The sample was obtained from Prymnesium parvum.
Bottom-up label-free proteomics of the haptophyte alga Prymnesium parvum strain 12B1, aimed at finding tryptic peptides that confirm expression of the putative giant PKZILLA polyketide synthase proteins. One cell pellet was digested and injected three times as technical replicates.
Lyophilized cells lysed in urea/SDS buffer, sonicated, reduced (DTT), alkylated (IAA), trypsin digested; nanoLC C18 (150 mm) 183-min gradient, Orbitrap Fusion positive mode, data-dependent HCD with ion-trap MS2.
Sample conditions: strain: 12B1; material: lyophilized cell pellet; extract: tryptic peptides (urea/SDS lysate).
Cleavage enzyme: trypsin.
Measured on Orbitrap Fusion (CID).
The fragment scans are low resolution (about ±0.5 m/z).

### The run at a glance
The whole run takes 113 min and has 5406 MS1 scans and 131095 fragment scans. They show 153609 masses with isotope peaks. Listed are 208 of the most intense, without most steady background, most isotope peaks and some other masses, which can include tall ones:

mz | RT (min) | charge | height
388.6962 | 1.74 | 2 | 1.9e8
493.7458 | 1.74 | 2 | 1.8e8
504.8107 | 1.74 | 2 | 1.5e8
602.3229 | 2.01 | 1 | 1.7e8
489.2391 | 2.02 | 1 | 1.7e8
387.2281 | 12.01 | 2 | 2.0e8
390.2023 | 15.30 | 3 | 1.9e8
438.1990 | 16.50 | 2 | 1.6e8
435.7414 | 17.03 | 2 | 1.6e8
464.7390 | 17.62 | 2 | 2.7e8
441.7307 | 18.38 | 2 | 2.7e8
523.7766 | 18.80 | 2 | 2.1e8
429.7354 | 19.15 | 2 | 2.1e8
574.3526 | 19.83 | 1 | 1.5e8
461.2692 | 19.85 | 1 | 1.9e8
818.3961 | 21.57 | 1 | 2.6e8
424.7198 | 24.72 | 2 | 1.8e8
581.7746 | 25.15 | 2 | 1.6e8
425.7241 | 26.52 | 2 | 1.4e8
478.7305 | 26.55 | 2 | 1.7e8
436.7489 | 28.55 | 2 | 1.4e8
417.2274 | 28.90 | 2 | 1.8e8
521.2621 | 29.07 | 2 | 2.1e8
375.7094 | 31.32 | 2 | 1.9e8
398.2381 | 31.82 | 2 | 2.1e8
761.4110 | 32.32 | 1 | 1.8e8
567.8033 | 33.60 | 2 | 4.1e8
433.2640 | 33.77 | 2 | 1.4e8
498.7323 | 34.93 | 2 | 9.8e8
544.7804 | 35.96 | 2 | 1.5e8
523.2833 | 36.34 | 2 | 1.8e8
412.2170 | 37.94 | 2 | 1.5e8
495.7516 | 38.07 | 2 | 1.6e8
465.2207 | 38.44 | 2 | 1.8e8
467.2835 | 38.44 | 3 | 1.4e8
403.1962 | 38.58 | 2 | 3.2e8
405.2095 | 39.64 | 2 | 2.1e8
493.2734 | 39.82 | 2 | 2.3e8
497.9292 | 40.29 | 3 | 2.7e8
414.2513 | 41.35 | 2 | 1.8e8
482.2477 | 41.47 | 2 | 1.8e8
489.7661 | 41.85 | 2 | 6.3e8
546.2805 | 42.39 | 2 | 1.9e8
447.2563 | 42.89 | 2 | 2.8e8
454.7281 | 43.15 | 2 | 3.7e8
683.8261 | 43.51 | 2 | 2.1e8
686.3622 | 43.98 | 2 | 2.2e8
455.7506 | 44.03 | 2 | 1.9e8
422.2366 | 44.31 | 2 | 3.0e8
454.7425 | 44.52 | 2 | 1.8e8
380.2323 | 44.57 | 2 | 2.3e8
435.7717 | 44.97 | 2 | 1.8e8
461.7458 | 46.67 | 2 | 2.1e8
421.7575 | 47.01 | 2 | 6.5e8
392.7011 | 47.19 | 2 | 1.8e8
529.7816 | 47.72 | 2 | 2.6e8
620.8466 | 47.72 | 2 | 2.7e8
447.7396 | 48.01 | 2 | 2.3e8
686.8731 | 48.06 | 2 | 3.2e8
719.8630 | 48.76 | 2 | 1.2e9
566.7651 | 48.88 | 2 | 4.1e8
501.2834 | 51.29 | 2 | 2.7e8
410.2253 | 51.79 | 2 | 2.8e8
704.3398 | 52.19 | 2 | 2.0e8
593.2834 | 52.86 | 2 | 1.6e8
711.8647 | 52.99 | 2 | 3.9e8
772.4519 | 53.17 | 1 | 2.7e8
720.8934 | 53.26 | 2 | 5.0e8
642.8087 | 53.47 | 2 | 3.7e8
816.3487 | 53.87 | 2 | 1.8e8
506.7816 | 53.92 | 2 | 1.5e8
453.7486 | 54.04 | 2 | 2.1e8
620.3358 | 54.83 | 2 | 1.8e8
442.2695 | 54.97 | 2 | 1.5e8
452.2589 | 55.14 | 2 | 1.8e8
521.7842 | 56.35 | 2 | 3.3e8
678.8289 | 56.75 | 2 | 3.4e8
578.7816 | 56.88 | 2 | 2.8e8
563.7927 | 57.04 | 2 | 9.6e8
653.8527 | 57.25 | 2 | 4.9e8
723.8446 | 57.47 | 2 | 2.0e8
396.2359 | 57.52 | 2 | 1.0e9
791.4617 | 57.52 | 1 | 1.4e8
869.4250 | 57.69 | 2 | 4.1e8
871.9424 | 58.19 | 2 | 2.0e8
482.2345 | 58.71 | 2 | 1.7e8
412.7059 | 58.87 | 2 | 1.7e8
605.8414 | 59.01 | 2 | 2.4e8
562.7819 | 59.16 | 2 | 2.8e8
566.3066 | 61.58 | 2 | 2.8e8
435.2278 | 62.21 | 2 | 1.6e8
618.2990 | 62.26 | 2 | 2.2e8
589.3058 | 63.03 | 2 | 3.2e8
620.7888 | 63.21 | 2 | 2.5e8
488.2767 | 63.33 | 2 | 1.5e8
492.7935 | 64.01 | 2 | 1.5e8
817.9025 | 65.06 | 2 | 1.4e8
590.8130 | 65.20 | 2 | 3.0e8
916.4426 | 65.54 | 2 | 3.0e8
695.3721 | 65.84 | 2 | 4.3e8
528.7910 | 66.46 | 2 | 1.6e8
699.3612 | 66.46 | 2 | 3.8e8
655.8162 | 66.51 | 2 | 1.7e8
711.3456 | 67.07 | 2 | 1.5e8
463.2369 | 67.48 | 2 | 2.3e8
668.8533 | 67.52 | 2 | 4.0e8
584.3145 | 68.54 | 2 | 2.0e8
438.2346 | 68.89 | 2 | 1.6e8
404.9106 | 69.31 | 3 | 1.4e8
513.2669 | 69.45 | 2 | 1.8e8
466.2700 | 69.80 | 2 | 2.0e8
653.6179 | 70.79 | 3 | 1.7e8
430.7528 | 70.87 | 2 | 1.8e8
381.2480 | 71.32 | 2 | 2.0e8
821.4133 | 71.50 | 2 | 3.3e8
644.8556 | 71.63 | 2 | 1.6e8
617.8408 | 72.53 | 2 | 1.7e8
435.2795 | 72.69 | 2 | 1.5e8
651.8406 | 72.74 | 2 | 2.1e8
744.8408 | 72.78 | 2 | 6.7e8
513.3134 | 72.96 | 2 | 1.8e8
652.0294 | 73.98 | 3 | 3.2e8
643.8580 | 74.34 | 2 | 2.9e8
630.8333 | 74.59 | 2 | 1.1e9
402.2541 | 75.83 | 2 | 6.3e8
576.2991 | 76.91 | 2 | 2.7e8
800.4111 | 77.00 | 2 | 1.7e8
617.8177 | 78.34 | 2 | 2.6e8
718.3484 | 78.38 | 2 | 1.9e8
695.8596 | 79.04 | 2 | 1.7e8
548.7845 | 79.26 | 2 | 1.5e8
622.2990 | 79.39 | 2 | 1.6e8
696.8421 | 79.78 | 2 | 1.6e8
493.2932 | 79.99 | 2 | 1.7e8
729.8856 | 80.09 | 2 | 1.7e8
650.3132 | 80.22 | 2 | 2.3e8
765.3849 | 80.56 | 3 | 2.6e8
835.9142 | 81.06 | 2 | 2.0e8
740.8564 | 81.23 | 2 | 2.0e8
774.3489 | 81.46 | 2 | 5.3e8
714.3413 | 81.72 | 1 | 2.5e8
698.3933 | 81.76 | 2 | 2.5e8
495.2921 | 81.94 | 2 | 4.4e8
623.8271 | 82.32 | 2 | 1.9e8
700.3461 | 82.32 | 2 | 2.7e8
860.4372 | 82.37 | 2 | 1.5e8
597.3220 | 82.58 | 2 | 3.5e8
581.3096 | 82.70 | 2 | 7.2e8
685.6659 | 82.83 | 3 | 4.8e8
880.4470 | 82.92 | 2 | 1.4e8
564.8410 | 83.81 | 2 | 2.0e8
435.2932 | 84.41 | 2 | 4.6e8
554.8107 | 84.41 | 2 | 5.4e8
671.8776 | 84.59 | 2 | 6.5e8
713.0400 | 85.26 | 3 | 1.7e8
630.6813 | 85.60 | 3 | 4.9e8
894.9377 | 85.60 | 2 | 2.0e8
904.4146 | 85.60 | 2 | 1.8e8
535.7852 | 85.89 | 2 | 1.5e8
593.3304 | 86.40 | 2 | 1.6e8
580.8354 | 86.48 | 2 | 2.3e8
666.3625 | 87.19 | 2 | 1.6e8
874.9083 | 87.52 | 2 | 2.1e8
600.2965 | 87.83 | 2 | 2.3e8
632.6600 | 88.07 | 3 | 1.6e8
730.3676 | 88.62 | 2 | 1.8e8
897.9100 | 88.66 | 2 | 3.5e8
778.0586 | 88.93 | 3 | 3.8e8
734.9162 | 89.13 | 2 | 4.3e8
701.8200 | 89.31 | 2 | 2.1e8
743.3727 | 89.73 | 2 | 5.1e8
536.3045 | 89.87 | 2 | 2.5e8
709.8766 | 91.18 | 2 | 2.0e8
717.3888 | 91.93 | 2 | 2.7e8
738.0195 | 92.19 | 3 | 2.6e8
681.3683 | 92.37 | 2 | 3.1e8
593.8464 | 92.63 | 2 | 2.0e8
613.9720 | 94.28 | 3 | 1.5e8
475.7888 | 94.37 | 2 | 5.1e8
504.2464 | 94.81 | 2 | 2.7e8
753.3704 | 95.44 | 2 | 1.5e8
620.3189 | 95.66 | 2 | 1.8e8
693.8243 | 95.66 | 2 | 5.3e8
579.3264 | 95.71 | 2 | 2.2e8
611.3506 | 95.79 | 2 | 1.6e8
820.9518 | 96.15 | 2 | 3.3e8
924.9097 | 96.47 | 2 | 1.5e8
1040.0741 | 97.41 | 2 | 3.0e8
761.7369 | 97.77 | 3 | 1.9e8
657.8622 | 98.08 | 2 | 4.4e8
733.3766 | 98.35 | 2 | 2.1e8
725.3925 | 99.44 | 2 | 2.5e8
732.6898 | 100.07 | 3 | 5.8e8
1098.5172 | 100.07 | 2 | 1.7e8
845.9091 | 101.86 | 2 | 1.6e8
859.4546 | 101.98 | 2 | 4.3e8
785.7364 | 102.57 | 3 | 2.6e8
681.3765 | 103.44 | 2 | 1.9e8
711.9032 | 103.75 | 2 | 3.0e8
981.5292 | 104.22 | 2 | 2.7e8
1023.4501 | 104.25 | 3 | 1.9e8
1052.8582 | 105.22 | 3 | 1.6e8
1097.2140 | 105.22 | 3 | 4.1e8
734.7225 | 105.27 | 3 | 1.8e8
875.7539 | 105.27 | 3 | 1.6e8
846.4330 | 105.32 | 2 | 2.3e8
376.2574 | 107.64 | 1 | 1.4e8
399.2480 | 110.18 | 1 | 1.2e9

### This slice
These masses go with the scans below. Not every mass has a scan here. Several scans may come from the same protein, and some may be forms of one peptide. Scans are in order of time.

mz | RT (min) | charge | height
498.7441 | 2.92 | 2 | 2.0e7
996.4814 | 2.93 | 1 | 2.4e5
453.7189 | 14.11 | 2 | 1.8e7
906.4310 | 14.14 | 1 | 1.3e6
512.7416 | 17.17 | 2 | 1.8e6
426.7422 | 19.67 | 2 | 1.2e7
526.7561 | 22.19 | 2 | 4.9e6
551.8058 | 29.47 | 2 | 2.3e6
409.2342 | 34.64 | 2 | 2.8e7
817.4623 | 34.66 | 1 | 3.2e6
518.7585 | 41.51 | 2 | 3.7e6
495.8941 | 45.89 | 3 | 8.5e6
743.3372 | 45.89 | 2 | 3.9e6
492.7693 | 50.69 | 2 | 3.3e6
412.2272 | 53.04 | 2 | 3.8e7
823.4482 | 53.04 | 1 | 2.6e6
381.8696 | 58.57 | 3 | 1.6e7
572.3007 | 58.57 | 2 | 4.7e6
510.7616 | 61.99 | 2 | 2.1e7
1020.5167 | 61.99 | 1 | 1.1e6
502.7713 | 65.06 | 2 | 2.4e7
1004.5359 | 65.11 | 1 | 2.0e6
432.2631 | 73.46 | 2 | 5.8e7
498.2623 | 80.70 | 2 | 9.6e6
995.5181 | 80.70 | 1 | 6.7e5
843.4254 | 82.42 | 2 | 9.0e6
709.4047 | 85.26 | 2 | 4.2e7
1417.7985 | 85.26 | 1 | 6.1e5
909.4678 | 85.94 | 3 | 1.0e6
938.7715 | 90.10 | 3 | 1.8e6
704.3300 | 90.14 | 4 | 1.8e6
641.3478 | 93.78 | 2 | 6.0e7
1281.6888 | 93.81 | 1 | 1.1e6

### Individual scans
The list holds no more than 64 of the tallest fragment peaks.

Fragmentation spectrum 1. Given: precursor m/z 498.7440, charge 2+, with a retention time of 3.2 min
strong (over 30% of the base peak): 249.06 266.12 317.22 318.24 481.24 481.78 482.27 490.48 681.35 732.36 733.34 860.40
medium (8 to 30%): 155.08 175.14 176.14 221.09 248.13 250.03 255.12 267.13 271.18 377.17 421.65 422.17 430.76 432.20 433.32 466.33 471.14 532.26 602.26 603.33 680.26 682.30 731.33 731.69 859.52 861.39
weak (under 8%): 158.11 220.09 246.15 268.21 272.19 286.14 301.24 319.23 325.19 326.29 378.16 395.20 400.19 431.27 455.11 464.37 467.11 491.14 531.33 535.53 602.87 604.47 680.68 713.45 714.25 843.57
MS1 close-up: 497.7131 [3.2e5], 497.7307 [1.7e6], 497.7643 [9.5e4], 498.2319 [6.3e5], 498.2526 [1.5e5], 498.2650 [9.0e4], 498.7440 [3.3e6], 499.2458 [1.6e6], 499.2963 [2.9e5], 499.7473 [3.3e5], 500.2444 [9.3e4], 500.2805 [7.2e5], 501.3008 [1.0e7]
Possible peptides: {"HQEAVDAAR": "99%"}
From: Clathrin heavy chain (AB1Y20_005212, A0AB34J4Q6)
Assigned peaks: y1-NH3 = 158.11 | y1 = 175.14 | y2 = 246.15 | b2-H2O = 248.13 | b2-NH3 = 249.06 | b2 = 266.12 | y3 = 317.22 | b3-H2O = 377.17 | b3 = 395.20 | y4 = 432.20 | b4 = 466.33 | y5 = 531.33 | y6 = 602.26 | b6 = 680.26 | y7-H2O = 713.45 | y7 = 731.33 | y8 = 859.52

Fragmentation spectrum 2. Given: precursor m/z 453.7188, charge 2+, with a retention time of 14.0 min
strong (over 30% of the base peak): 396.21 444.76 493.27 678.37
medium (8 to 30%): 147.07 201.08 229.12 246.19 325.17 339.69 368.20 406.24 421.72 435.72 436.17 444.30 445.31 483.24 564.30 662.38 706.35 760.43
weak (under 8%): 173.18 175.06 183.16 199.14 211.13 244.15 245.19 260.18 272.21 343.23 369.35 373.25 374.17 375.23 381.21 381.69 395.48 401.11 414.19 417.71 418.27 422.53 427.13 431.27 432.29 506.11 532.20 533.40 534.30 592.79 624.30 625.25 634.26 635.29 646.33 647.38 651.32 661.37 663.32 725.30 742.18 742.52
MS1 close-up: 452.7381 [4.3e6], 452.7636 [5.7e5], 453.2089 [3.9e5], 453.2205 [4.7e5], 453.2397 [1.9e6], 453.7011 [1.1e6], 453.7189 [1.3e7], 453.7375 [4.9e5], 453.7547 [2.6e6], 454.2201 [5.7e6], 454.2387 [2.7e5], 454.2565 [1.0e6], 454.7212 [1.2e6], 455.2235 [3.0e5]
Possible peptides: {"EVNASC[+57.0215]VK": "99%"}
From: Clathrin heavy chain (AB1Y20_005212, A0AB34J4Q6)
Assigned peaks: y1 = 147.07 | a2 = 201.08 | b2-H2O = 211.13 | b2 = 229.12 | y2 = 246.19 | b3-H2O = 325.17 | y6²⁺ = 339.69 | b3 = 343.23 | b4-H2O = 396.21 | y3 = 406.24 | b4 = 414.19 | prec-H2O²⁺ = 444.76 | b5-H2O = 483.24 | y4 = 493.27 | y5 = 564.30 | y6 = 678.37 | b7 or y7-NH3 = 760.43

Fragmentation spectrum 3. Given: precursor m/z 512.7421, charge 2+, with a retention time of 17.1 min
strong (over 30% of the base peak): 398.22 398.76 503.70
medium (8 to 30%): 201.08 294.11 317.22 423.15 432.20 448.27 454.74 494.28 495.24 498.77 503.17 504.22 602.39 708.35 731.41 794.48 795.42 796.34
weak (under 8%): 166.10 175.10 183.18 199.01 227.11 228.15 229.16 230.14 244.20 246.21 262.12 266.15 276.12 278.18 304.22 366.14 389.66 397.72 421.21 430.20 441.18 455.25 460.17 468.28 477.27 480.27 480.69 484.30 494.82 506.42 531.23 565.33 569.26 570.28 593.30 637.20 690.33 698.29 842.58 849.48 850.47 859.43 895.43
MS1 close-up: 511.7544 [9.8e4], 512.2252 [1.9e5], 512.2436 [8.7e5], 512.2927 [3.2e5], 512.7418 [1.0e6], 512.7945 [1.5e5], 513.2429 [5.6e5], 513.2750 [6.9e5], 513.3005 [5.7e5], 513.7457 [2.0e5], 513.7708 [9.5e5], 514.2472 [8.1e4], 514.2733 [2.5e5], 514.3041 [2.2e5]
Relative to scan 1, this peptide measures about 28.00 Da heavier. The peaks in common include scan 1's y1, y2, y3, y4, y5, y6, y7 and y8. Moved by the same mass: that scan's b2 to 294.11, b3 to 423.15, b4 to 494.28, b6 to 708.35.
Possible peptides: {"[+27.9949]-HQEAVDAAR": "90%"}
From: Clathrin heavy chain (AB1Y20_005212, A0AB34J4Q6)
Assigned peaks: b1 = 166.10 | y1 = 175.10 | y2-NH3 = 229.16 | y2 = 246.21 | b2-H2O = 276.12 | b2 = 294.11 | y3 = 317.22 | b3 = 423.15 | y8²⁺ = 430.20 | y4 = 432.20 | b4-NH3 = 477.27 | b4 = 494.28 | prec-H2O²⁺ = 503.70 | y5 = 531.23 | b5 = 593.30 | y6 = 602.39 | b6-H2O = 690.33 | b6 = 708.35 | y7 = 731.41 | y8 = 859.43

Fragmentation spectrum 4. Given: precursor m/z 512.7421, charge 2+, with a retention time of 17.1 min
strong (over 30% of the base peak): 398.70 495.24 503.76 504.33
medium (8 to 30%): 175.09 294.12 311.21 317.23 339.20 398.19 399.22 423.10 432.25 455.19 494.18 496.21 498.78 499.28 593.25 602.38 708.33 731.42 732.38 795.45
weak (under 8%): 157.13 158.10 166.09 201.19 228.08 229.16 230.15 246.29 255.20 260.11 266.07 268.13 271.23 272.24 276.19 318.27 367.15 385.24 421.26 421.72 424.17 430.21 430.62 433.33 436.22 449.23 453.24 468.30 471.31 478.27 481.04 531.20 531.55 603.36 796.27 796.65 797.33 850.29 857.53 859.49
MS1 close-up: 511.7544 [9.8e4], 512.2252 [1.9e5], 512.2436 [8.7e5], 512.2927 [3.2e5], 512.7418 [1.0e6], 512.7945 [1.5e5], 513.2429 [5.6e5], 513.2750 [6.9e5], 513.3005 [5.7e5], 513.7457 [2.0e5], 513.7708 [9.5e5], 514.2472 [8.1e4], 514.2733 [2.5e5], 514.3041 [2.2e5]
Same precursor as scan 3 and at about the same time. Shared peaks include scan 3's y1, y2, y3, y4, y6, y7, y8 and y8²⁺.
Possible peptides: {"[+27.9949]-HQEAVDAAR": "90%"}
From: Clathrin heavy chain (AB1Y20_005212, A0AB34J4Q6)
Assigned peaks: y1-H2O = 157.13 | y1-NH3 = 158.10 | b1 = 166.09 | y1 = 175.09 | y2-NH3 = 229.16 | y2 = 246.29 | b2-H2O = 276.19 | b2 = 294.12 | y3 = 317.23 | b3 = 423.10 | y8²⁺ = 430.21 | y4 = 432.25 | y4 isotope = 433.33 | b4 = 494.18 | prec-H2O²⁺ = 503.76 | b5 = 593.25 | y6 = 602.38 | y6 isotope = 603.36 | b6 = 708.33 | y7 = 731.42 | y7 isotope = 732.38 | b8 = 850.29 | y8 = 859.49

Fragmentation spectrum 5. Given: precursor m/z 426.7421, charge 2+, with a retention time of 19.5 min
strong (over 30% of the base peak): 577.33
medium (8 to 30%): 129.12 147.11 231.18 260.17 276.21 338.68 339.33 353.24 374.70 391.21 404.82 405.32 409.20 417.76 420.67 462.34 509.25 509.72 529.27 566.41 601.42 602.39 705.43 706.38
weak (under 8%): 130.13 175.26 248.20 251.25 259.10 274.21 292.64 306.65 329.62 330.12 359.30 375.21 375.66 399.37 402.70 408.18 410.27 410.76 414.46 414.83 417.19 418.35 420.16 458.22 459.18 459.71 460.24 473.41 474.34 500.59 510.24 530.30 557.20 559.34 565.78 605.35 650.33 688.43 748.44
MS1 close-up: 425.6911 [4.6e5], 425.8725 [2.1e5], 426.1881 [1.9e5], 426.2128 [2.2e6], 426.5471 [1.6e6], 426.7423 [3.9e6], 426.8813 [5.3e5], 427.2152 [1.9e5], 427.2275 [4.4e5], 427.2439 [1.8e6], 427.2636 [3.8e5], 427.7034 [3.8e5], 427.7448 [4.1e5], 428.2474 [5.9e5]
Possible peptides: {"FKDTLTK": "98%"}
From: Clathrin heavy chain (AB1Y20_005212, A0AB34J4Q6)
Assigned peaks: y1-H2O = 129.12 | y1 = 147.11 | y2-NH3 = 231.18 | b2-NH3 = 259.10 | b2 = 276.21 | y6²⁺ = 353.24 | b3 = 391.21 | prec-H2O²⁺ = 417.76 | y4 = 462.34 | y5-H2O = 559.34 | y5 = 577.33 | b5 = 605.35 | y6 = 705.43

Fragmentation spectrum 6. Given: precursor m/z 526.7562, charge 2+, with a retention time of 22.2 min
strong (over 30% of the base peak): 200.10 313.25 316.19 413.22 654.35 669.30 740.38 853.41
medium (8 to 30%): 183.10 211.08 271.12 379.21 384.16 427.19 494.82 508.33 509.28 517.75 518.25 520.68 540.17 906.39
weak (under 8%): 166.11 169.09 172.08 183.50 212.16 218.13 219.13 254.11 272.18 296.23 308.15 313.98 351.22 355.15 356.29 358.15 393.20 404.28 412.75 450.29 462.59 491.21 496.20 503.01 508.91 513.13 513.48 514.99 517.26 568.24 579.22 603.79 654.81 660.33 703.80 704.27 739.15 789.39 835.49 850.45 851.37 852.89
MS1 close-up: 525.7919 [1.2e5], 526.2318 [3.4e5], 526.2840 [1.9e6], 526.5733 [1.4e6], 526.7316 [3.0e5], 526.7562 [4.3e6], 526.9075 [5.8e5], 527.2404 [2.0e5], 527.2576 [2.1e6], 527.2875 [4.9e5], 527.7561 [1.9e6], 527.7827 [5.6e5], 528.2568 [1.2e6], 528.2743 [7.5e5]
Possible peptides: {"AQLAEM[+15.9949]M[+15.9949]VK": "99%"}
From: Clathrin heavy chain (AB1Y20_005212, A0AB34J4Q6)
Assigned peaks: a2 = 172.08 | b2-NH3 = 183.10 | b2 = 200.10 | y4²⁺ = 271.12 | b3-NH3 = 296.23 | b3 = 313.25 | a4 = 356.29 | b4 = 384.16 | y3 = 393.20 | y7²⁺ = 427.19 | y8²⁺ = 491.21 | b5-NH3 = 496.20 | b5 = 513.13 | prec-H2O²⁺ = 517.75 | y4 = 540.17 | b6 = 660.33 | y5 = 669.30 | y6 = 740.38 | b7-H2O = 789.39 | y7-H2O = 835.49 | y7 = 853.41 | b8 = 906.39

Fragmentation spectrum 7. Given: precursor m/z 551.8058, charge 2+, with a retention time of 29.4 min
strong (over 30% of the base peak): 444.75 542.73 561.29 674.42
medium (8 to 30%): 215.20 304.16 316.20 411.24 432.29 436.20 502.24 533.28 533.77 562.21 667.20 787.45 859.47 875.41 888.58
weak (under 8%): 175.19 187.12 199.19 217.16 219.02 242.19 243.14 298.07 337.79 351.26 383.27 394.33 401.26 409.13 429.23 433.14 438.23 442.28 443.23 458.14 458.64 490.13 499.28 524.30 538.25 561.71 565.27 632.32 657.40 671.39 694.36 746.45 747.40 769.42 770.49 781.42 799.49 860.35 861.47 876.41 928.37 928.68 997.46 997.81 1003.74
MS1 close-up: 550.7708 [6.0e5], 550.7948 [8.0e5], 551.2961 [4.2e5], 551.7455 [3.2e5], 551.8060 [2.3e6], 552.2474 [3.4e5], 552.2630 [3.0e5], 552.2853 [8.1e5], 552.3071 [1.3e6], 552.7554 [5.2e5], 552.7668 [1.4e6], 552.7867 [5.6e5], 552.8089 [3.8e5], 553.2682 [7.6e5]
Possible peptides: {"VDTLIEKER": "99%"}
From: Clathrin heavy chain (AB1Y20_005212, A0AB34J4Q6)
Assigned peaks: y1 = 175.19 | a2 = 187.12 | b2 = 215.20 | y2 = 304.16 | b3 = 316.20 | y5²⁺ = 337.79 | y6²⁺ = 394.33 | a4 = 401.26 | b4-H2O = 411.24 | b4 = 429.23 | y3 = 432.29 | y3 isotope = 433.14 | y7²⁺ = 444.75 | y8²⁺ = 502.24 | b5-H2O = 524.30 | prec-H2O²⁺ = 542.73 | y4 = 561.29 | y5-NH3 = 657.40 | b6 = 671.39 | y5 = 674.42 | y6-H2O = 769.42 | y6-NH3 = 770.49 | b7-H2O = 781.42 | y6 = 787.45 | b7 = 799.49 | y7 = 888.58

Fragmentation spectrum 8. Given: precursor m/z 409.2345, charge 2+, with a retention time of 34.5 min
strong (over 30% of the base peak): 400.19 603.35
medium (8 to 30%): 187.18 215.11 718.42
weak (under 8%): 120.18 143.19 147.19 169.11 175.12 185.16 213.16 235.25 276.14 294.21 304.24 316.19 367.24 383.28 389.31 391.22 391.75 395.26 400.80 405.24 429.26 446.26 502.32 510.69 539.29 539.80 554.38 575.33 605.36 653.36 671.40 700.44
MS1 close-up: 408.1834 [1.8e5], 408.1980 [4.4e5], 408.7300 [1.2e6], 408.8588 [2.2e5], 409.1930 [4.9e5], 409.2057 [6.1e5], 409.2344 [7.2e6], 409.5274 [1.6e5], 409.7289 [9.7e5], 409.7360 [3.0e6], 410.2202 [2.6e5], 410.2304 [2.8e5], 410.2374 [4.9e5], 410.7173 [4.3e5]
Relative to scan 7, this peptide measures about 285.14 Da lighter. Recurring here: that scan's b2, b3, b4 and b6. Moved by the same mass: that scan's y4 to 276.14 (y2 here), y5 to 389.31 (y3 here), y6 to 502.32 (y4 here), y7 to 603.35 (y5 here).
Possible peptides: {"VDTLIEK": "99%"}
From: Clathrin heavy chain (AB1Y20_005212, A0AB34J4Q6)
Assigned peaks: a2 = 187.18 | b2 = 215.11 | y2 = 276.14 | b3 = 316.19 | y3 = 389.31 | prec-H2O²⁺ = 400.19 | b4 = 429.26 | y4 = 502.32 | y5 = 603.35 | b6 = 671.40 | y6-H2O = 700.44 | y6 = 718.42

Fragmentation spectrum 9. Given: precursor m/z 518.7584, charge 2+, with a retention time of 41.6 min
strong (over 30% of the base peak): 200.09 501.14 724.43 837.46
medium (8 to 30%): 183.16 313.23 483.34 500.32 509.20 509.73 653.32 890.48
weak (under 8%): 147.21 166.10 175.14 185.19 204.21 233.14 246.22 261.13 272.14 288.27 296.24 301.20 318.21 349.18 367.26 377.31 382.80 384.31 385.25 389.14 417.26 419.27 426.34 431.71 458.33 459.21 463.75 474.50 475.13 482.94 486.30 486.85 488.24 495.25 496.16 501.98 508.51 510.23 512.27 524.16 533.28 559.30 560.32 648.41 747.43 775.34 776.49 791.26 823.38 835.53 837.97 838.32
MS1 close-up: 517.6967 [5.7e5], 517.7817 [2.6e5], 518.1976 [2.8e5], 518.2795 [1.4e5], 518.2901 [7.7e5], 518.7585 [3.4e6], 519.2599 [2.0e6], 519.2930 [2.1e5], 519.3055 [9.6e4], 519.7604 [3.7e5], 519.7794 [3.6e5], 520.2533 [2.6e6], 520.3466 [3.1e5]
Relative to scan 6, this peptide measures about 16.00 Da lighter. The peaks in common include that scan's b2, b3 and b4. Moved by the same mass, divided by the ion's charge: scan 6's b8 to 890.48, y5 to 653.32, y6 to 724.43, y7 to 837.46, y7²⁺ to 419.27.
Possible peptides: {"AQLAEM[+15.9949]MVK": "85%", "AQLAEMM[+15.9949]VK": "15%"}
The fragments leave the site open.
From: Clathrin heavy chain (AB1Y20_005212, A0AB34J4Q6)
Assigned peaks for the leading candidate: y1 = 147.21 | b2-NH3 = 183.16 | b2 = 200.09 | y2 = 246.22 | b3-NH3 = 296.24 | b3 = 313.23 | b4-NH3 = 367.26 | b4 = 384.31 | b4 isotope = 385.25 | y7²⁺ = 419.27 | y8²⁺ = 483.34 | b5-H2O = 495.25 | prec-H2O²⁺ = 509.73 | y5 = 653.32 | y6 = 724.43 | b7 = 791.26 | y7 = 837.46 | b8 = 890.48

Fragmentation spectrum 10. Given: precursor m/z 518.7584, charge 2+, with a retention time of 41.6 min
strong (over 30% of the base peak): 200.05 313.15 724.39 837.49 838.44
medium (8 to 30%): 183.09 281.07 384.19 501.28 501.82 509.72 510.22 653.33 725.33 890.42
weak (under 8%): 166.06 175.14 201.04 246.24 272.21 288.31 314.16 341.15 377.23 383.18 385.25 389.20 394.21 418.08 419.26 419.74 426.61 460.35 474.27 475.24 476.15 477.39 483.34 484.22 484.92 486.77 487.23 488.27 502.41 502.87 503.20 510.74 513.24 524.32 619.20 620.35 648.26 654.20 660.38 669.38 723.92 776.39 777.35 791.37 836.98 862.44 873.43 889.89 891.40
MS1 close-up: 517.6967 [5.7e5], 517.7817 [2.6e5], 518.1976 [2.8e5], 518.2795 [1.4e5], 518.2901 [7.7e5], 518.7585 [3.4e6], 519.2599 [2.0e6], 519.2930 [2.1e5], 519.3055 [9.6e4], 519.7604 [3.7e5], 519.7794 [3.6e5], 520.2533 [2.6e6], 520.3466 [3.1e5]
The same precursor as scan 9 and at about the same time. Shared peaks include that scan's b7, b8, y2, y5, y6, y7, y7²⁺ and y8²⁺.
Possible peptides: {"AQLAEM[+15.9949]MVK": "98%"}
From: Clathrin heavy chain (AB1Y20_005212, A0AB34J4Q6)
Assigned peaks: b2-NH3 = 183.09 | b2 = 200.05 | y2 = 246.24 | b3 = 313.15 | y3 = 377.23 | b4 = 384.19 | b4 isotope = 385.25 | y7²⁺ = 419.26 | y8²⁺ = 483.34 | prec-H2O²⁺ = 509.72 | b5 = 513.24 | y4 = 524.32 | y5 = 653.33 | y5 isotope = 654.20 | b6 = 660.38 | y6 = 724.39 | y6 isotope = 725.33 | b7 = 791.37 | y7 = 837.49 | y7 isotope = 838.44 | b8-NH3 = 873.43 | b8 = 890.42 | b8 isotope = 891.40

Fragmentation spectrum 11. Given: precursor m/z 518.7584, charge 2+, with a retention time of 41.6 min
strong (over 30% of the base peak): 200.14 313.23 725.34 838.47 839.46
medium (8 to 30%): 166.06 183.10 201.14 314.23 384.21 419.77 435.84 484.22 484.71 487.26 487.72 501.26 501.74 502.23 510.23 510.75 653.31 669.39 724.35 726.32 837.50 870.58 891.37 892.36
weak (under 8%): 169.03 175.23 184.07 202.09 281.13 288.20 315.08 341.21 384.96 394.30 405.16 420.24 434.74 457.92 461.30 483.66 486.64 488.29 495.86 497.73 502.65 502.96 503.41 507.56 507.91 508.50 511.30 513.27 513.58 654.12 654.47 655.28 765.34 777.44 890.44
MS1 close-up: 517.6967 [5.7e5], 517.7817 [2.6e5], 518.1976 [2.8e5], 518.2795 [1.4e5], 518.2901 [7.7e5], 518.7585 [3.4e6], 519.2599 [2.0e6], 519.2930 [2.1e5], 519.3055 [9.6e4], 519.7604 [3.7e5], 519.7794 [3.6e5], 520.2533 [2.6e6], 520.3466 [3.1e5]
Possible peptides: {"AQLAEMM[+15.9949]VK": "50%", "AQLAEM[+15.9949]MVK": "50%"}
The fragments leave the site open.
From: Clathrin heavy chain (AB1Y20_005212, A0AB34J4Q6)
Assigned peaks for the leading candidate: b2-NH3 = 183.10 | b2 = 200.14 | b3 = 313.23 | b4 = 384.21 | b5 = 513.27 | y5 = 653.31 | y6 = 724.35 | y7 = 837.50 | b8 = 890.44

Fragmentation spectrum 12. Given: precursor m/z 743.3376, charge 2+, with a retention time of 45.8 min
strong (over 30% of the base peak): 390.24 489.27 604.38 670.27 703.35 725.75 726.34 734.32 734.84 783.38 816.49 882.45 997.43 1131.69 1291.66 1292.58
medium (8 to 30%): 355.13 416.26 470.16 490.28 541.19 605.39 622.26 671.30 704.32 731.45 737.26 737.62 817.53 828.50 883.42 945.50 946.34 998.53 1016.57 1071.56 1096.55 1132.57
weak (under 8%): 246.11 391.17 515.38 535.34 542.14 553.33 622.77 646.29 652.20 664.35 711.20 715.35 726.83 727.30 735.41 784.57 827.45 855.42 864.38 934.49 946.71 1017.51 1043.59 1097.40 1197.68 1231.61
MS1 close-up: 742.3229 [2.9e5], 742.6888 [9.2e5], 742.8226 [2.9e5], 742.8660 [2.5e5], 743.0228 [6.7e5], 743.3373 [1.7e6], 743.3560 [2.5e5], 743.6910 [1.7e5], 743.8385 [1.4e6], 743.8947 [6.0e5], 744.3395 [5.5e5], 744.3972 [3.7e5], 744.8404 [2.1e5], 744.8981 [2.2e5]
Possible peptides: {"GHC[+57.0215]DAELVDVTNR": "99%"}
From: Clathrin heavy chain (AB1Y20_005212, A0AB34J4Q6)
Assigned peaks: b3 = 355.13 | y3 = 390.24 | y3 isotope = 391.17 | b4 = 470.16 | y4 = 489.27 | y4 isotope = 490.28 | b5 = 541.19 | b5 isotope = 542.14 | y5 = 604.38 | y5 isotope = 605.39 | y11²⁺ = 646.29 | b6-H2O = 652.20 | b6 = 670.27 | b6 isotope = 671.30 | y6 = 703.35 | y6 isotope = 704.32 | prec-H2O²⁺ = 734.32 | b7 = 783.38 | b7 isotope = 784.57 | y7 = 816.49 | y7 isotope = 817.53 | b8-H2O = 864.38 | b8 = 882.45 | b8 isotope = 883.42 | y8 = 945.50 | y8 isotope = 946.34 | b9 = 997.43 | y9 = 1016.57 | y9 isotope = 1017.51 | b10 = 1096.55 | b10 isotope = 1097.40 | y10 = 1131.69 | y10 isotope = 1132.57 | b11 = 1197.68 | y11 = 1291.66 | y11 isotope = 1292.58

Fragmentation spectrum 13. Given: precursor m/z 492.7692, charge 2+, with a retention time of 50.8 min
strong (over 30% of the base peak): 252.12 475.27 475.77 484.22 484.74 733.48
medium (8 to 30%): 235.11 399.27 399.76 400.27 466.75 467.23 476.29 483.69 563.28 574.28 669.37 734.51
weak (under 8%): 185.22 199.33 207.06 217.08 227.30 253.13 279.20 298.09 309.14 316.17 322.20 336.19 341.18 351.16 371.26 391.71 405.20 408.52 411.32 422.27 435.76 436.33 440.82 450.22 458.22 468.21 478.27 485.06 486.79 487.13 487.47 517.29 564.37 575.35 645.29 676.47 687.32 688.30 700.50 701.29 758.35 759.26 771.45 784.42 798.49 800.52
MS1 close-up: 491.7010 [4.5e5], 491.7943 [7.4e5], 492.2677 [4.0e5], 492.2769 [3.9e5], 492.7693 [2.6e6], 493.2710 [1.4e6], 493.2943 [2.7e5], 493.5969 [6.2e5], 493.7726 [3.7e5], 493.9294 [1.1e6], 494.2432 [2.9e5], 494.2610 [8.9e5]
Possible peptides: {"NHGLLQFR": "99%"}
From: Clathrin heavy chain (AB1Y20_005212, A0AB34J4Q6)
Assigned peaks: b2-NH3 = 235.11 | b2 = 252.12 | b3 = 309.14 | y2 = 322.20 | b4-NH3 = 405.20 | b4 = 422.27 | y3 = 450.22 | prec-H2O²⁺ = 483.69 | prec-NH3²⁺ = 484.74 | b5-H2O = 517.29 | y4 = 563.28 | y4 isotope = 564.37 | b6-H2O = 645.29 | y5 = 676.47 | y6 = 733.48 | y6 isotope = 734.51

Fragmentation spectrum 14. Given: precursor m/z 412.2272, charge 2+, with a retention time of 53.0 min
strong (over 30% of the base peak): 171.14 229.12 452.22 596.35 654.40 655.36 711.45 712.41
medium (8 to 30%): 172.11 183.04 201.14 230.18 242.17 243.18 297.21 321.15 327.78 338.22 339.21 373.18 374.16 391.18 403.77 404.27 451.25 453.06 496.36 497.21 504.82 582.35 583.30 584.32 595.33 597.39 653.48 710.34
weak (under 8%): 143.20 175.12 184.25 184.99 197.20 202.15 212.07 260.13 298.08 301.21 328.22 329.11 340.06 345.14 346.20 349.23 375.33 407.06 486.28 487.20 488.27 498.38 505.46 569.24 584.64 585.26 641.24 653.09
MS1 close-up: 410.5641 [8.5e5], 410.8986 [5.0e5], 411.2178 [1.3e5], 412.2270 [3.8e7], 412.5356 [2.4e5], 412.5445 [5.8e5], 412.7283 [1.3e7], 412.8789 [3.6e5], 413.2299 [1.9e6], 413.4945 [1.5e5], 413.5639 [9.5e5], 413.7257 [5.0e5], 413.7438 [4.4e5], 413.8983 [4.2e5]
Possible peptides: {"IGAMLYR": "99%"}
From: Clathrin heavy chain (AB1Y20_005212, A0AB34J4Q6)
Assigned peaks: a2 = 143.20 | b2 = 171.14 | y1 = 175.12 | b3 = 242.17 | y2-NH3 = 321.15 | y2 = 338.22 | b4 = 373.18 | y3 = 451.25 | b5 = 486.28 | y4 = 582.35 | y5 = 653.48 | y6 = 710.34

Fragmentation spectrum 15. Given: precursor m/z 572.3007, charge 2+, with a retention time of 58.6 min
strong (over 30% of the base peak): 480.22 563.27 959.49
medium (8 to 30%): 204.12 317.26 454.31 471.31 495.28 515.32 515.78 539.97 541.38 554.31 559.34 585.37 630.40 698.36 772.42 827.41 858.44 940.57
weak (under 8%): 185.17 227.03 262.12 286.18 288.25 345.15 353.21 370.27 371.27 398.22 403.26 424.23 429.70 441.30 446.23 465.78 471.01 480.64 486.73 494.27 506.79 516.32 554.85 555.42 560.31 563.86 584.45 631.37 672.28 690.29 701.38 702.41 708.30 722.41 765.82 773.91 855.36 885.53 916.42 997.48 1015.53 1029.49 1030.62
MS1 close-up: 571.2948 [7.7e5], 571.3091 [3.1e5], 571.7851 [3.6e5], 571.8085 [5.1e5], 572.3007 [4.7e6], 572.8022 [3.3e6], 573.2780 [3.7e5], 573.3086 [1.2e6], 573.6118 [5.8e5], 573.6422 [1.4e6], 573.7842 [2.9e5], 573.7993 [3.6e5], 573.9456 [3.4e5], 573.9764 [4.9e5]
Possible peptides: {"LATC[+57.0215]LMHLGK": "99%"}
From: Clathrin heavy chain (AB1Y20_005212, A0AB34J4Q6)
Assigned peaks: b2 = 185.17 | y2 = 204.12 | b3 = 286.18 | y3 = 317.26 | y7²⁺ = 429.70 | b4 = 446.23 | y4 = 454.31 | y8²⁺ = 480.22 | y9²⁺ = 515.78 | b5-H2O = 541.38 | b5 = 559.34 | b5 isotope = 560.31 | prec-H2O²⁺ = 563.27 | y5 = 585.37 | b6-H2O = 672.28 | b6 = 690.29 | y6 = 698.36 | b7 = 827.41 | y7 = 858.44 | b8 = 940.57 | y8 = 959.49 | b9 = 997.48 | y9 = 1030.62

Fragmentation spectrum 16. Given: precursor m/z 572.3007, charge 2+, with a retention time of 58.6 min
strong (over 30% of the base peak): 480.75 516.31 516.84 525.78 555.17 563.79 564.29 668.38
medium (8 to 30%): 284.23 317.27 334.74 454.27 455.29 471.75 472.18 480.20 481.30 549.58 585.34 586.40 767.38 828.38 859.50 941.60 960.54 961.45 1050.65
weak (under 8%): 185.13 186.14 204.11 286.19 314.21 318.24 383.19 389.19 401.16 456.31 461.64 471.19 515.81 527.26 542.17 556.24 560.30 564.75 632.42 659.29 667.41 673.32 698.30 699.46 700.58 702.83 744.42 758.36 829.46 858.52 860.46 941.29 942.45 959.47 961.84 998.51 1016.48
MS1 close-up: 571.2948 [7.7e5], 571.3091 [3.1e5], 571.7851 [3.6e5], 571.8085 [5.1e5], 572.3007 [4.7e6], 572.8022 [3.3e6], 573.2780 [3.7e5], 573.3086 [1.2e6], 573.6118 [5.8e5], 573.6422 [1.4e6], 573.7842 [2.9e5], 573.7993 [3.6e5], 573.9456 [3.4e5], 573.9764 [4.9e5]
The same precursor as scan 15 and at about the same time. The peaks in common include scan 15's y3, y4, y5, y6, y7, y8, y8²⁺ and y9²⁺.
Possible peptides: {"LATC[+57.0215]LMHLGK": "99%"}
From: Clathrin heavy chain (AB1Y20_005212, A0AB34J4Q6)
Assigned peaks: b2 = 185.13 | y2 = 204.11 | b3 = 286.19 | y3 = 317.27 | y4 = 454.27 | y8²⁺ = 480.20 | y9²⁺ = 515.81 | prec-H2O²⁺ = 563.79 | y5 = 585.34 | y6 = 698.30 | y7 = 858.52 | y8-H2O = 941.60 | y8 = 959.47

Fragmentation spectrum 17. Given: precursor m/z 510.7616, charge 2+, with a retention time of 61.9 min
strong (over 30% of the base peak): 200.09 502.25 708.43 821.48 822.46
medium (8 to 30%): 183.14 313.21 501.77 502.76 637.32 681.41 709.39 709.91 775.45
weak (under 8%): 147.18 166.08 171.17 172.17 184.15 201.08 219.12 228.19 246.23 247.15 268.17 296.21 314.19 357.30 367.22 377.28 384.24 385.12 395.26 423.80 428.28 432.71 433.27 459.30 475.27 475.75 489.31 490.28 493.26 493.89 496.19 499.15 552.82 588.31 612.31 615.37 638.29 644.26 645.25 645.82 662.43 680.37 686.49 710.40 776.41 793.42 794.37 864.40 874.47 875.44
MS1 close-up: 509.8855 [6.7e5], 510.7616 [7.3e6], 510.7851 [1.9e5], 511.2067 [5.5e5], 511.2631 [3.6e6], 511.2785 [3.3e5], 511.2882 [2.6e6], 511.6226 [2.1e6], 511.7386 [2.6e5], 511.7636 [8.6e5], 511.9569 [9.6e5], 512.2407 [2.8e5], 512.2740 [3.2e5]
Relative to scan 9, the neutral mass is about 15.99 Da lighter. The peaks in common include scan 9's b2, b3, b4, y1 and y2. Shifted by that mass: scan 9's b7 to 775.45, b8 to 874.47, y5 to 637.32, y6 to 708.43, y7 to 821.48.
Possible peptides: {"AQLAEMMVK": "99%"}
From: Clathrin heavy chain (AB1Y20_005212, A0AB34J4Q6)
Assigned peaks: y1 = 147.18 | b2-NH3 = 183.14 | b2 = 200.09 | y2-H2O = 228.19 | y2 = 246.23 | b3 = 313.21 | b4-NH3 = 367.22 | y3 = 377.28 | b4 = 384.24 | b4 isotope = 385.12 | y8²⁺ = 475.27 | b5-NH3 = 496.19 | prec-H2O²⁺ = 501.77 | y5 = 637.32 | y5 isotope = 638.29 | y6 = 708.43 | y6 isotope = 709.39 | b7 = 775.45 | b7 isotope = 776.41 | y7 = 821.48 | y7 isotope = 822.46 | b8 = 874.47 | b8 isotope = 875.44

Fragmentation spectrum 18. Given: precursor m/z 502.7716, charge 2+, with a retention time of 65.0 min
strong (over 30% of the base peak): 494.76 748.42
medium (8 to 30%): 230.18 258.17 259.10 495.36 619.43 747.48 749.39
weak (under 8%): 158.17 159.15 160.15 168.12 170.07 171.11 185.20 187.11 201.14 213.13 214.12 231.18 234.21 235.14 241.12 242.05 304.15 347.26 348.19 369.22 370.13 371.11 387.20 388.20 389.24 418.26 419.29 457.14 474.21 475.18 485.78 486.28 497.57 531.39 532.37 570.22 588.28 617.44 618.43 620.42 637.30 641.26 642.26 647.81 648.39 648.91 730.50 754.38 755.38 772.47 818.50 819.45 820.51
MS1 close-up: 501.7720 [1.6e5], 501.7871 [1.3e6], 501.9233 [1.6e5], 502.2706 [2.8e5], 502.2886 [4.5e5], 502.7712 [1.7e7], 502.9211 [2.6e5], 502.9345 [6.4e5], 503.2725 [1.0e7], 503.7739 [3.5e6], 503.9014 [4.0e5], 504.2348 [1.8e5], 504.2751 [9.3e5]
Possible peptides: {"WAESIALSK": "99%"}
From: Clathrin heavy chain (AB1Y20_005212, A0AB34J4Q6)
Assigned peaks: a2 = 230.18 | y2 = 234.21 | b2 = 258.17 | y3 = 347.26 | b3 = 387.20 | y4 = 418.26 | b4 = 474.21 | y5 = 531.39 | y6 = 618.43 | y7 = 747.48 | y8 = 818.50

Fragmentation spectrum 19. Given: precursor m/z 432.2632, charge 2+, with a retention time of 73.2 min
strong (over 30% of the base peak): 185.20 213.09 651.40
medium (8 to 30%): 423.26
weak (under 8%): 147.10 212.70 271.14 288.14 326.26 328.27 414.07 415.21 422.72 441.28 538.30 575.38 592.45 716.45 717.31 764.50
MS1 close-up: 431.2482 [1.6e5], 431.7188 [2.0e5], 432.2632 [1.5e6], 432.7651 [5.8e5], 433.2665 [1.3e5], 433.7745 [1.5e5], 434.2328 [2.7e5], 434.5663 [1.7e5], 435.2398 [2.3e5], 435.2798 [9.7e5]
Possible peptides: {"VLIDYIK": "45%", "VIIDYLK": "45%", "VIDLYLK": "5%"}
From: Clathrin heavy chain (AB1Y20_005212, A0AB34J4Q6)
Assigned peaks for the leading candidate: y1 = 147.10 | a2 = 185.20 | b2 = 213.09 | b3 = 326.26 | b4 = 441.28 | y4 = 538.30 | y5 = 651.40 | y6 = 764.50

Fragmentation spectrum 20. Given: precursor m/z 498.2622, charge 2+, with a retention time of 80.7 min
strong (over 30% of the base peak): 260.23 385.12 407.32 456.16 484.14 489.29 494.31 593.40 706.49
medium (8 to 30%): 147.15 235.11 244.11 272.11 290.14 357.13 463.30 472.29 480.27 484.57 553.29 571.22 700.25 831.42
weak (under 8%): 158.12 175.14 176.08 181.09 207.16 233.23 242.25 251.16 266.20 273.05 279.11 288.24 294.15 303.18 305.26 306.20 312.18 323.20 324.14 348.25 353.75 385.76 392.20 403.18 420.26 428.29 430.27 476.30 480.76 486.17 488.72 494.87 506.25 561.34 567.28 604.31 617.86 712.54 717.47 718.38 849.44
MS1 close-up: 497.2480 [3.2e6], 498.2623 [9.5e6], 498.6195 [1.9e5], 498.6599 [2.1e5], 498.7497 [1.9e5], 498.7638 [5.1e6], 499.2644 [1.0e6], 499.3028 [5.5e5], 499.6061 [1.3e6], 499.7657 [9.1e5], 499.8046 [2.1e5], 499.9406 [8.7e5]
Possible peptides: {"EC[+57.0215]IVSFIK": "99%"}
From: Clathrin heavy chain (AB1Y20_005212, A0AB34J4Q6)
Assigned peaks: y1 = 147.15 | y2-H2O = 242.25 | y2 = 260.23 | b2-H2O = 272.11 | b2 = 290.14 | y6²⁺ = 353.75 | b3-H2O = 385.12 | b3 = 403.18 | y3 = 407.32 | y4-H2O = 476.30 | prec-H2O²⁺ = 489.29 | y4 = 494.31 | a5 = 561.34 | b5-H2O = 571.22 | y5 = 593.40 | y6 = 706.49 | b7-H2O = 831.42

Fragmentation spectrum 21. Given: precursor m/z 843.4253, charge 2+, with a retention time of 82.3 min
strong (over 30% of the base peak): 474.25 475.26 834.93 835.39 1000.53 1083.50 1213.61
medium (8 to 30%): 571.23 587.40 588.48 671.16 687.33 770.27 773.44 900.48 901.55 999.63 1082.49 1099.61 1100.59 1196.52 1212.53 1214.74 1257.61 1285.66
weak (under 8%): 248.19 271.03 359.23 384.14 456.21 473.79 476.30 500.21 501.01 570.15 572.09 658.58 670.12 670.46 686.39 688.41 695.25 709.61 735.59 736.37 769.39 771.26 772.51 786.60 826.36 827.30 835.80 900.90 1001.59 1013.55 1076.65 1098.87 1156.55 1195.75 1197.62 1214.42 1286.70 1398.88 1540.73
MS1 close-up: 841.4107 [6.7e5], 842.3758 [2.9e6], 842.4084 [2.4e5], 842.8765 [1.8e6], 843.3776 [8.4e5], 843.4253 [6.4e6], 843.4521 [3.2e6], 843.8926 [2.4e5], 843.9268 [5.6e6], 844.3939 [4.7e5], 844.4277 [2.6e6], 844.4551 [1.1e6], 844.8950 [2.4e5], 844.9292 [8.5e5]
Possible peptides: {"QC[+57.0215]IDAVVQNALPETK": "99%"}
From: Clathrin heavy chain (AB1Y20_005212, A0AB34J4Q6)
Assigned peaks: y2 = 248.19 | b2-H2O = 271.03 | y3-H2O = 359.23 | b3-H2O = 384.14 | y4-H2O = 456.21 | y4 = 474.25 | y4 isotope = 475.26 | b4-NH3 = 500.21 | b5-H2O = 570.15 | b5-NH3 = 571.23 | y5 = 587.40 | y5 isotope = 588.48 | b6-NH3 = 670.46 | b6 = 687.33 | b6 isotope = 688.41 | b7-NH3 = 769.39 | y7 = 772.51 | prec-NH3²⁺ = 835.39 | y8 = 900.48 | y9 = 999.63 | a9 = 1000.53 | b10-NH3 = 1082.49 | b10 = 1099.61 | b10 isotope = 1100.59 | b11-NH3 = 1195.75 | b11 = 1212.53 | y14-NH3 = 1540.73

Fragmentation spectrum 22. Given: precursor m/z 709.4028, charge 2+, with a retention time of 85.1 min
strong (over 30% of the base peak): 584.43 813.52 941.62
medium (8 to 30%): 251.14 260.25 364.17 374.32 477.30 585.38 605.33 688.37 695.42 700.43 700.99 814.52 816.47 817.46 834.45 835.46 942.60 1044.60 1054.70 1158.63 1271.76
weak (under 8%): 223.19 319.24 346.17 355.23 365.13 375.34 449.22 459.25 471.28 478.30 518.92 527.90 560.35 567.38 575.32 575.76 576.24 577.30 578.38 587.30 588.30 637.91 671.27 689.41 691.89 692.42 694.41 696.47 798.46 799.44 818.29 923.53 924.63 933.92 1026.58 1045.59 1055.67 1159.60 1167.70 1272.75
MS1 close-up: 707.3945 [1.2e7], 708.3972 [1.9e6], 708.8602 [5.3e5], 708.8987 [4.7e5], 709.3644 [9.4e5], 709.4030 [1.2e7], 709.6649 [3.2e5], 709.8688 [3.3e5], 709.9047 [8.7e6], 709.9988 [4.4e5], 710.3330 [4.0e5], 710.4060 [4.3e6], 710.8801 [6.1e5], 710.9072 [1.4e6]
Possible peptides: {"SYLLQTQPLNIK": "99%"}
From: Clathrin heavy chain (AB1Y20_005212, A0AB34J4Q6)
Assigned peaks: a2 = 223.19 | b2 = 251.14 | y2 = 260.25 | b3-H2O = 346.17 | b3 = 364.17 | b3 isotope = 365.13 | y3 = 374.32 | y3 isotope = 375.34 | a4 = 449.22 | b4-H2O = 459.25 | y8²⁺ = 471.28 | b4 = 477.30 | b4 isotope = 478.30 | y9-H2O²⁺ = 518.92 | y9²⁺ = 527.90 | y5-NH3 = 567.38 | y5 = 584.43 | y5 isotope = 585.38 | b5-H2O = 587.30 | b5 = 605.33 | b6-H2O = 688.37 | y6-H2O = 694.41 | y6-NH3 = 695.42 | y6-NH3 isotope = 696.47 | prec-H2O²⁺ = 700.43 | y7 = 813.52 | y7 isotope = 814.52 | b7-H2O = 816.47 | b7 = 834.45 | b7 isotope = 835.46 | y8-H2O = 923.53 | y8-NH3 = 924.63 | y8 = 941.62 | y8 isotope = 942.60 | b9-H2O = 1026.58 | b9 = 1044.60 | b9 isotope = 1045.59 | y9 = 1054.70 | y9 isotope = 1055.67 | b10 = 1158.63 | b10 isotope = 1159.60 | y10 = 1167.70 | b11 = 1271.76 | b11 isotope = 1272.75

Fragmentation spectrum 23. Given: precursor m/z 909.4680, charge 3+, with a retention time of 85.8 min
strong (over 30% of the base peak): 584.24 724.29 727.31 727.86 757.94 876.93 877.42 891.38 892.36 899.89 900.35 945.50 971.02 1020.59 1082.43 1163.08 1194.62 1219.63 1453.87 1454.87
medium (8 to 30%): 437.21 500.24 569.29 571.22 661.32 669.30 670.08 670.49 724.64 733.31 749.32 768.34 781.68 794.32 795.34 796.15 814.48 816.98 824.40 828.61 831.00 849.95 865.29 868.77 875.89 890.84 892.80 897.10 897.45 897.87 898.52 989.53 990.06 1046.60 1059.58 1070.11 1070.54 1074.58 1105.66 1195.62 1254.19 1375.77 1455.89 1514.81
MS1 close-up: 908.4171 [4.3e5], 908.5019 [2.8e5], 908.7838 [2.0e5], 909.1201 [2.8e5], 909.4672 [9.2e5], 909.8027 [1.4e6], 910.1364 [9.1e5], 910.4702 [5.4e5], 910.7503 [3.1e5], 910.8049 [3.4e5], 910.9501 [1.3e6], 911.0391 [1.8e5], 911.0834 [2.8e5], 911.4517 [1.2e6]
Possible peptides: {"QC[+57.0215]IDAVVQNALPETKNPDVVSTTVK": "99%"}
From: Clathrin heavy chain (AB1Y20_005212, A0AB34J4Q6)
Assigned peaks: b5-NH3 = 571.22 | b6-H2O = 669.30 | y7 = 733.31 | y14²⁺ = 757.94 | b7-H2O = 768.34 | y15²⁺ = 814.48 | y16²⁺ = 849.95 | b16²⁺ = 891.38 | b8-NH3 = 897.45 | y9 = 945.50 | y18²⁺ = 971.02 | y19²⁺ = 1020.59 | y10 = 1059.58 | y20²⁺ = 1070.11 | y21²⁺ = 1105.66 | y22²⁺ = 1163.08 | b11-H2O = 1194.62 | y23²⁺ = 1219.63 | y14 = 1514.81

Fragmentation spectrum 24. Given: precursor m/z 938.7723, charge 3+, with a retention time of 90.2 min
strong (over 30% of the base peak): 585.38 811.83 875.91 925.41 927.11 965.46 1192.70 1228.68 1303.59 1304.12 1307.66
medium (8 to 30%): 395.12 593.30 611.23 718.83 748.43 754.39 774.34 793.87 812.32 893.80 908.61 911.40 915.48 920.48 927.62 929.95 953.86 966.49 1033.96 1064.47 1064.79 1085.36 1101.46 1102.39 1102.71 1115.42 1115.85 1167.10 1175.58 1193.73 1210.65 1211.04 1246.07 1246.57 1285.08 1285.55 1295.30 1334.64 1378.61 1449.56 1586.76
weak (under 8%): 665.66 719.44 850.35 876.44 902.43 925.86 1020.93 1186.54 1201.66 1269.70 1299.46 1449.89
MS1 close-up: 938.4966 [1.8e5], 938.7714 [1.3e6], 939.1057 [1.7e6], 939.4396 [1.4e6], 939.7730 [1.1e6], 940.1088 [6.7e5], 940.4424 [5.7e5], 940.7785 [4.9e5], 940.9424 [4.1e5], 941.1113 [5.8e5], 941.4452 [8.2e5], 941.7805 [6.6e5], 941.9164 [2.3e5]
Possible peptides: {"AHDASEYQNVIHAADQVGC[+57.0215]YPELVK": "99%"}
From: Clathrin heavy chain (AB1Y20_005212, A0AB34J4Q6)
Assigned peaks: b4 = 395.12 | y5 = 585.38 | b6-H2O = 593.30 | b6 = 611.23 | b13²⁺ = 718.83 | y6 = 748.43 | b14²⁺ = 754.39 | b7 = 774.34 | y14²⁺ = 793.87 | b15²⁺ = 811.83 | y15²⁺ = 850.35 | b16²⁺ = 875.91 | b8 = 902.43 | y7 = 908.61 | y24³⁺ = 915.48 | b17²⁺ = 925.41 | b18²⁺ = 953.86 | y8 = 965.46 | y8 isotope = 966.49 | y18²⁺ = 1020.93 | b19²⁺ = 1033.96 | y9 = 1064.47 | y19²⁺ = 1102.39 | b20²⁺ = 1115.85 | y20²⁺ = 1167.10 | y10-NH3 = 1175.58 | y10 = 1192.70 | y10 isotope = 1193.73 | y21-H2O²⁺ = 1201.66 | y21²⁺ = 1211.04 | b22²⁺ or b11 = 1228.68 | y22²⁺ = 1246.07 | b23²⁺ = 1285.08 | y23²⁺ = 1303.59 | y11 = 1307.66 | b24²⁺ = 1334.64 | y12 = 1378.61 | y13 = 1449.56 | y14 = 1586.76

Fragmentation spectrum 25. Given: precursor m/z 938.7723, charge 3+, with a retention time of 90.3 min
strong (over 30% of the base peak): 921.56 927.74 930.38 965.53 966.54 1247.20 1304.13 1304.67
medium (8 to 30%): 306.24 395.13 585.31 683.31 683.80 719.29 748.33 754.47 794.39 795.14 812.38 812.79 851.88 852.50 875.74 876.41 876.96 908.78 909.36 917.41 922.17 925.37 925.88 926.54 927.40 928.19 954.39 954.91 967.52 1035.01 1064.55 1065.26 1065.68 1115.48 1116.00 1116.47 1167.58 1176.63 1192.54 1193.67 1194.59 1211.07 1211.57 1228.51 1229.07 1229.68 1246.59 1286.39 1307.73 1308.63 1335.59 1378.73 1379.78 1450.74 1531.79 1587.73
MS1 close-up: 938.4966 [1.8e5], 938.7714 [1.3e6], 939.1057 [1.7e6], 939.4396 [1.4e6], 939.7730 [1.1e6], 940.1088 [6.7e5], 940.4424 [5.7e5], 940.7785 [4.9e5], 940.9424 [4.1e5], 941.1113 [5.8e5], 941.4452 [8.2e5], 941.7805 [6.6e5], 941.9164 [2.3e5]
Same precursor as scan 24 and at about the same time. The peaks in common include scan 24's y5, y6, y8, y9, y10, y11, y12 and y21²⁺.
Possible peptides: {"AHDASEYQNVIHAADQVGC[+57.0215]YPELVK": "99%"}
From: Clathrin heavy chain (AB1Y20_005212, A0AB34J4Q6)
Assigned peaks: b6²⁺ or b3-H2O = 306.24 | b4 = 395.13 | y5 = 585.31 | b12²⁺ = 683.31 | b13²⁺ = 719.29 | y6 = 748.33 | b14²⁺ = 754.47 | b17²⁺ = 925.88 | b18²⁺ = 954.39 | y8 = 965.53 | y8 isotope = 966.54 | y9 = 1064.55 | b10 or b20²⁺ = 1115.48 | y10 = 1192.54 | y21²⁺ = 1211.07 | b11-NH3 = 1211.57 | b11 or b22²⁺ = 1228.51 | y22²⁺ = 1246.59 | y11 = 1307.73 | y11 isotope = 1308.63 | y12 = 1378.73

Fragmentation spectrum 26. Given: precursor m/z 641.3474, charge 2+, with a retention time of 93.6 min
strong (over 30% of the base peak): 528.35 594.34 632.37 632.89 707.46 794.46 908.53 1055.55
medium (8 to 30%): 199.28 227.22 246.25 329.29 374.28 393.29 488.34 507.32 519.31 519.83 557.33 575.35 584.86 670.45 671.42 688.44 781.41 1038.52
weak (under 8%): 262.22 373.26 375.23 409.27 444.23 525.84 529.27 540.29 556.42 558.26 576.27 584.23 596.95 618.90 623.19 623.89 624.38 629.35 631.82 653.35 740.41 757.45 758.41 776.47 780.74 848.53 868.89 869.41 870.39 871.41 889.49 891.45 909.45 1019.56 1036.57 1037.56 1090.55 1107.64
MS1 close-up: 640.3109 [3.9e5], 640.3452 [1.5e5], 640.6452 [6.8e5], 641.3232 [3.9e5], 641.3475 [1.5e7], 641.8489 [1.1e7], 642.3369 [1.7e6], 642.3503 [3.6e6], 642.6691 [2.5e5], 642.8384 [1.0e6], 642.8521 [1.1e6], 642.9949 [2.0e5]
Possible peptides: {"ILFNSISNFAR": "99%"}
From: Clathrin heavy chain (AB1Y20_005212, A0AB34J4Q6)
Assigned peaks: a2 = 199.28 | b2 = 227.22 | y2 = 246.25 | b3 = 374.28 | y3 = 393.29 | b4 = 488.34 | y4 = 507.32 | y9-H2O²⁺ = 519.31 | y9²⁺ = 528.35 | b5-H2O = 557.33 | b5 = 575.35 | y10²⁺ = 584.86 | y5 = 594.34 | prec-H2O²⁺ = 632.37 | b6-H2O = 670.45 | b6 = 688.44 | y6 = 707.46 | b7-H2O = 757.45 | b7-NH3 = 758.41 | y7-H2O = 776.47 | y7 = 794.46 | b8 = 889.49 | y8-NH3 = 891.45 | y8 = 908.53 | y8 isotope = 909.45 | b9-NH3 = 1019.56 | b9 = 1036.57 | y9-H2O = 1037.56 | y9-NH3 = 1038.52 | y9 = 1055.55 | b10-NH3 = 1090.55 | b10 = 1107.64

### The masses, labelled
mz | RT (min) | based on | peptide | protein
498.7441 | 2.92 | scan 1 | HQEAVDAAR | Clathrin heavy chain (A0AB34J4Q6)
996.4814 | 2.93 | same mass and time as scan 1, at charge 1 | HQEAVDAAR | Clathrin heavy chain (A0AB34J4Q6)
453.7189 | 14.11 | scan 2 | EVNASC[+57.0215]VK | Clathrin heavy chain (A0AB34J4Q6)
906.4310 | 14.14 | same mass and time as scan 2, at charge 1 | EVNASC[+57.0215]VK | Clathrin heavy chain (A0AB34J4Q6)
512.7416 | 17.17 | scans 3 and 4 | [+27.9949]-HQEAVDAAR | Clathrin heavy chain (A0AB34J4Q6)
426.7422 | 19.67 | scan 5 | FKDTLTK | Clathrin heavy chain (A0AB34J4Q6)
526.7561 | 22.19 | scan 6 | AQLAEM[+15.9949]M[+15.9949]VK | Clathrin heavy chain (A0AB34J4Q6)
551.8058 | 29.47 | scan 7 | VDTLIEKER | Clathrin heavy chain (A0AB34J4Q6)
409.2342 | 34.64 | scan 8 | VDTLIEK | Clathrin heavy chain (A0AB34J4Q6)
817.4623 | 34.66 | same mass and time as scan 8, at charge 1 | VDTLIEK | Clathrin heavy chain (A0AB34J4Q6)
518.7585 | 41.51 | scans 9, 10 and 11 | AQLAEM[+15.9949]MVK | Clathrin heavy chain (A0AB34J4Q6)
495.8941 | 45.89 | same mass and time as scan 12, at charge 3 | GHC[+57.0215]DAELVDVTNR | Clathrin heavy chain (A0AB34J4Q6)
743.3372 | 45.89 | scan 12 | GHC[+57.0215]DAELVDVTNR | Clathrin heavy chain (A0AB34J4Q6)
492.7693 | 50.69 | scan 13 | NHGLLQFR | Clathrin heavy chain (A0AB34J4Q6)
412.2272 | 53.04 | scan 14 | IGAMLYR | Clathrin heavy chain (A0AB34J4Q6)
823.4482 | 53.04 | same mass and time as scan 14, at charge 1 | IGAMLYR | Clathrin heavy chain (A0AB34J4Q6)
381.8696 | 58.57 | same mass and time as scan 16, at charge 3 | LATC[+57.0215]LMHLGK | Clathrin heavy chain (A0AB34J4Q6)
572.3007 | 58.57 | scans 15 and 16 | LATC[+57.0215]LMHLGK | Clathrin heavy chain (A0AB34J4Q6)
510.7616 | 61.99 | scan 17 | AQLAEMMVK | Clathrin heavy chain (A0AB34J4Q6)
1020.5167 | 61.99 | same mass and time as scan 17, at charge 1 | AQLAEMMVK | Clathrin heavy chain (A0AB34J4Q6)
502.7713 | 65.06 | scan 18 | WAESIALSK | Clathrin heavy chain (A0AB34J4Q6)
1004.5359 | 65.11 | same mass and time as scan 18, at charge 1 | WAESIALSK | Clathrin heavy chain (A0AB34J4Q6)
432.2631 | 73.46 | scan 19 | VLIDYIK (I or L uncertain) | Clathrin heavy chain (A0AB34J4Q6)
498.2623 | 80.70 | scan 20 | EC[+57.0215]IVSFIK | Clathrin heavy chain (A0AB34J4Q6)
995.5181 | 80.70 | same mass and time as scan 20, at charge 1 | EC[+57.0215]IVSFIK | Clathrin heavy chain (A0AB34J4Q6)
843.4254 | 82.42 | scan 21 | QC[+57.0215]IDAVVQNALPETK | Clathrin heavy chain (A0AB34J4Q6)
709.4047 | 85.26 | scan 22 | SYLLQTQPLNIK | Clathrin heavy chain (A0AB34J4Q6)
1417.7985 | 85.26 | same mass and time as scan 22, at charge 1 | SYLLQTQPLNIK | Clathrin heavy chain (A0AB34J4Q6)
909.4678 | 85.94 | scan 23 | QC[+57.0215]IDAVVQNALPETKNPDVVSTTVK | Clathrin heavy chain (A0AB34J4Q6)
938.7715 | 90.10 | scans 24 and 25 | AHDASEYQNVIHAADQVGC[+57.0215]YPELVK | Clathrin heavy chain (A0AB34J4Q6)
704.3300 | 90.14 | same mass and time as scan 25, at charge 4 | AHDASEYQNVIHAADQVGC[+57.0215]YPELVK | Clathrin heavy chain (A0AB34J4Q6)
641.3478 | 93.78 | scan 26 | ILFNSISNFAR | Clathrin heavy chain (A0AB34J4Q6)
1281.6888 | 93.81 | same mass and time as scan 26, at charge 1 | ILFNSISNFAR | Clathrin heavy chain (A0AB34J4Q6)

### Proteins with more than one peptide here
- Scans 1, 2, 3, 4, 5, 6, 7, 8, 9, 10, 11, 12, 13, 14, 15, 16, 17, 18, 19, 20, 21, 22, 23, 24, 25 and 26: 18 peptides of Clathrin heavy chain (AB1Y20_005212, A0AB34J4Q6). These scans cover residues 325-337, 370-394, 485-491, 515-556, 617-646, 656-663, 792-798, 851-862, 902-909, 911-917, 922-930 and 1011-1019 of its 1069 residues.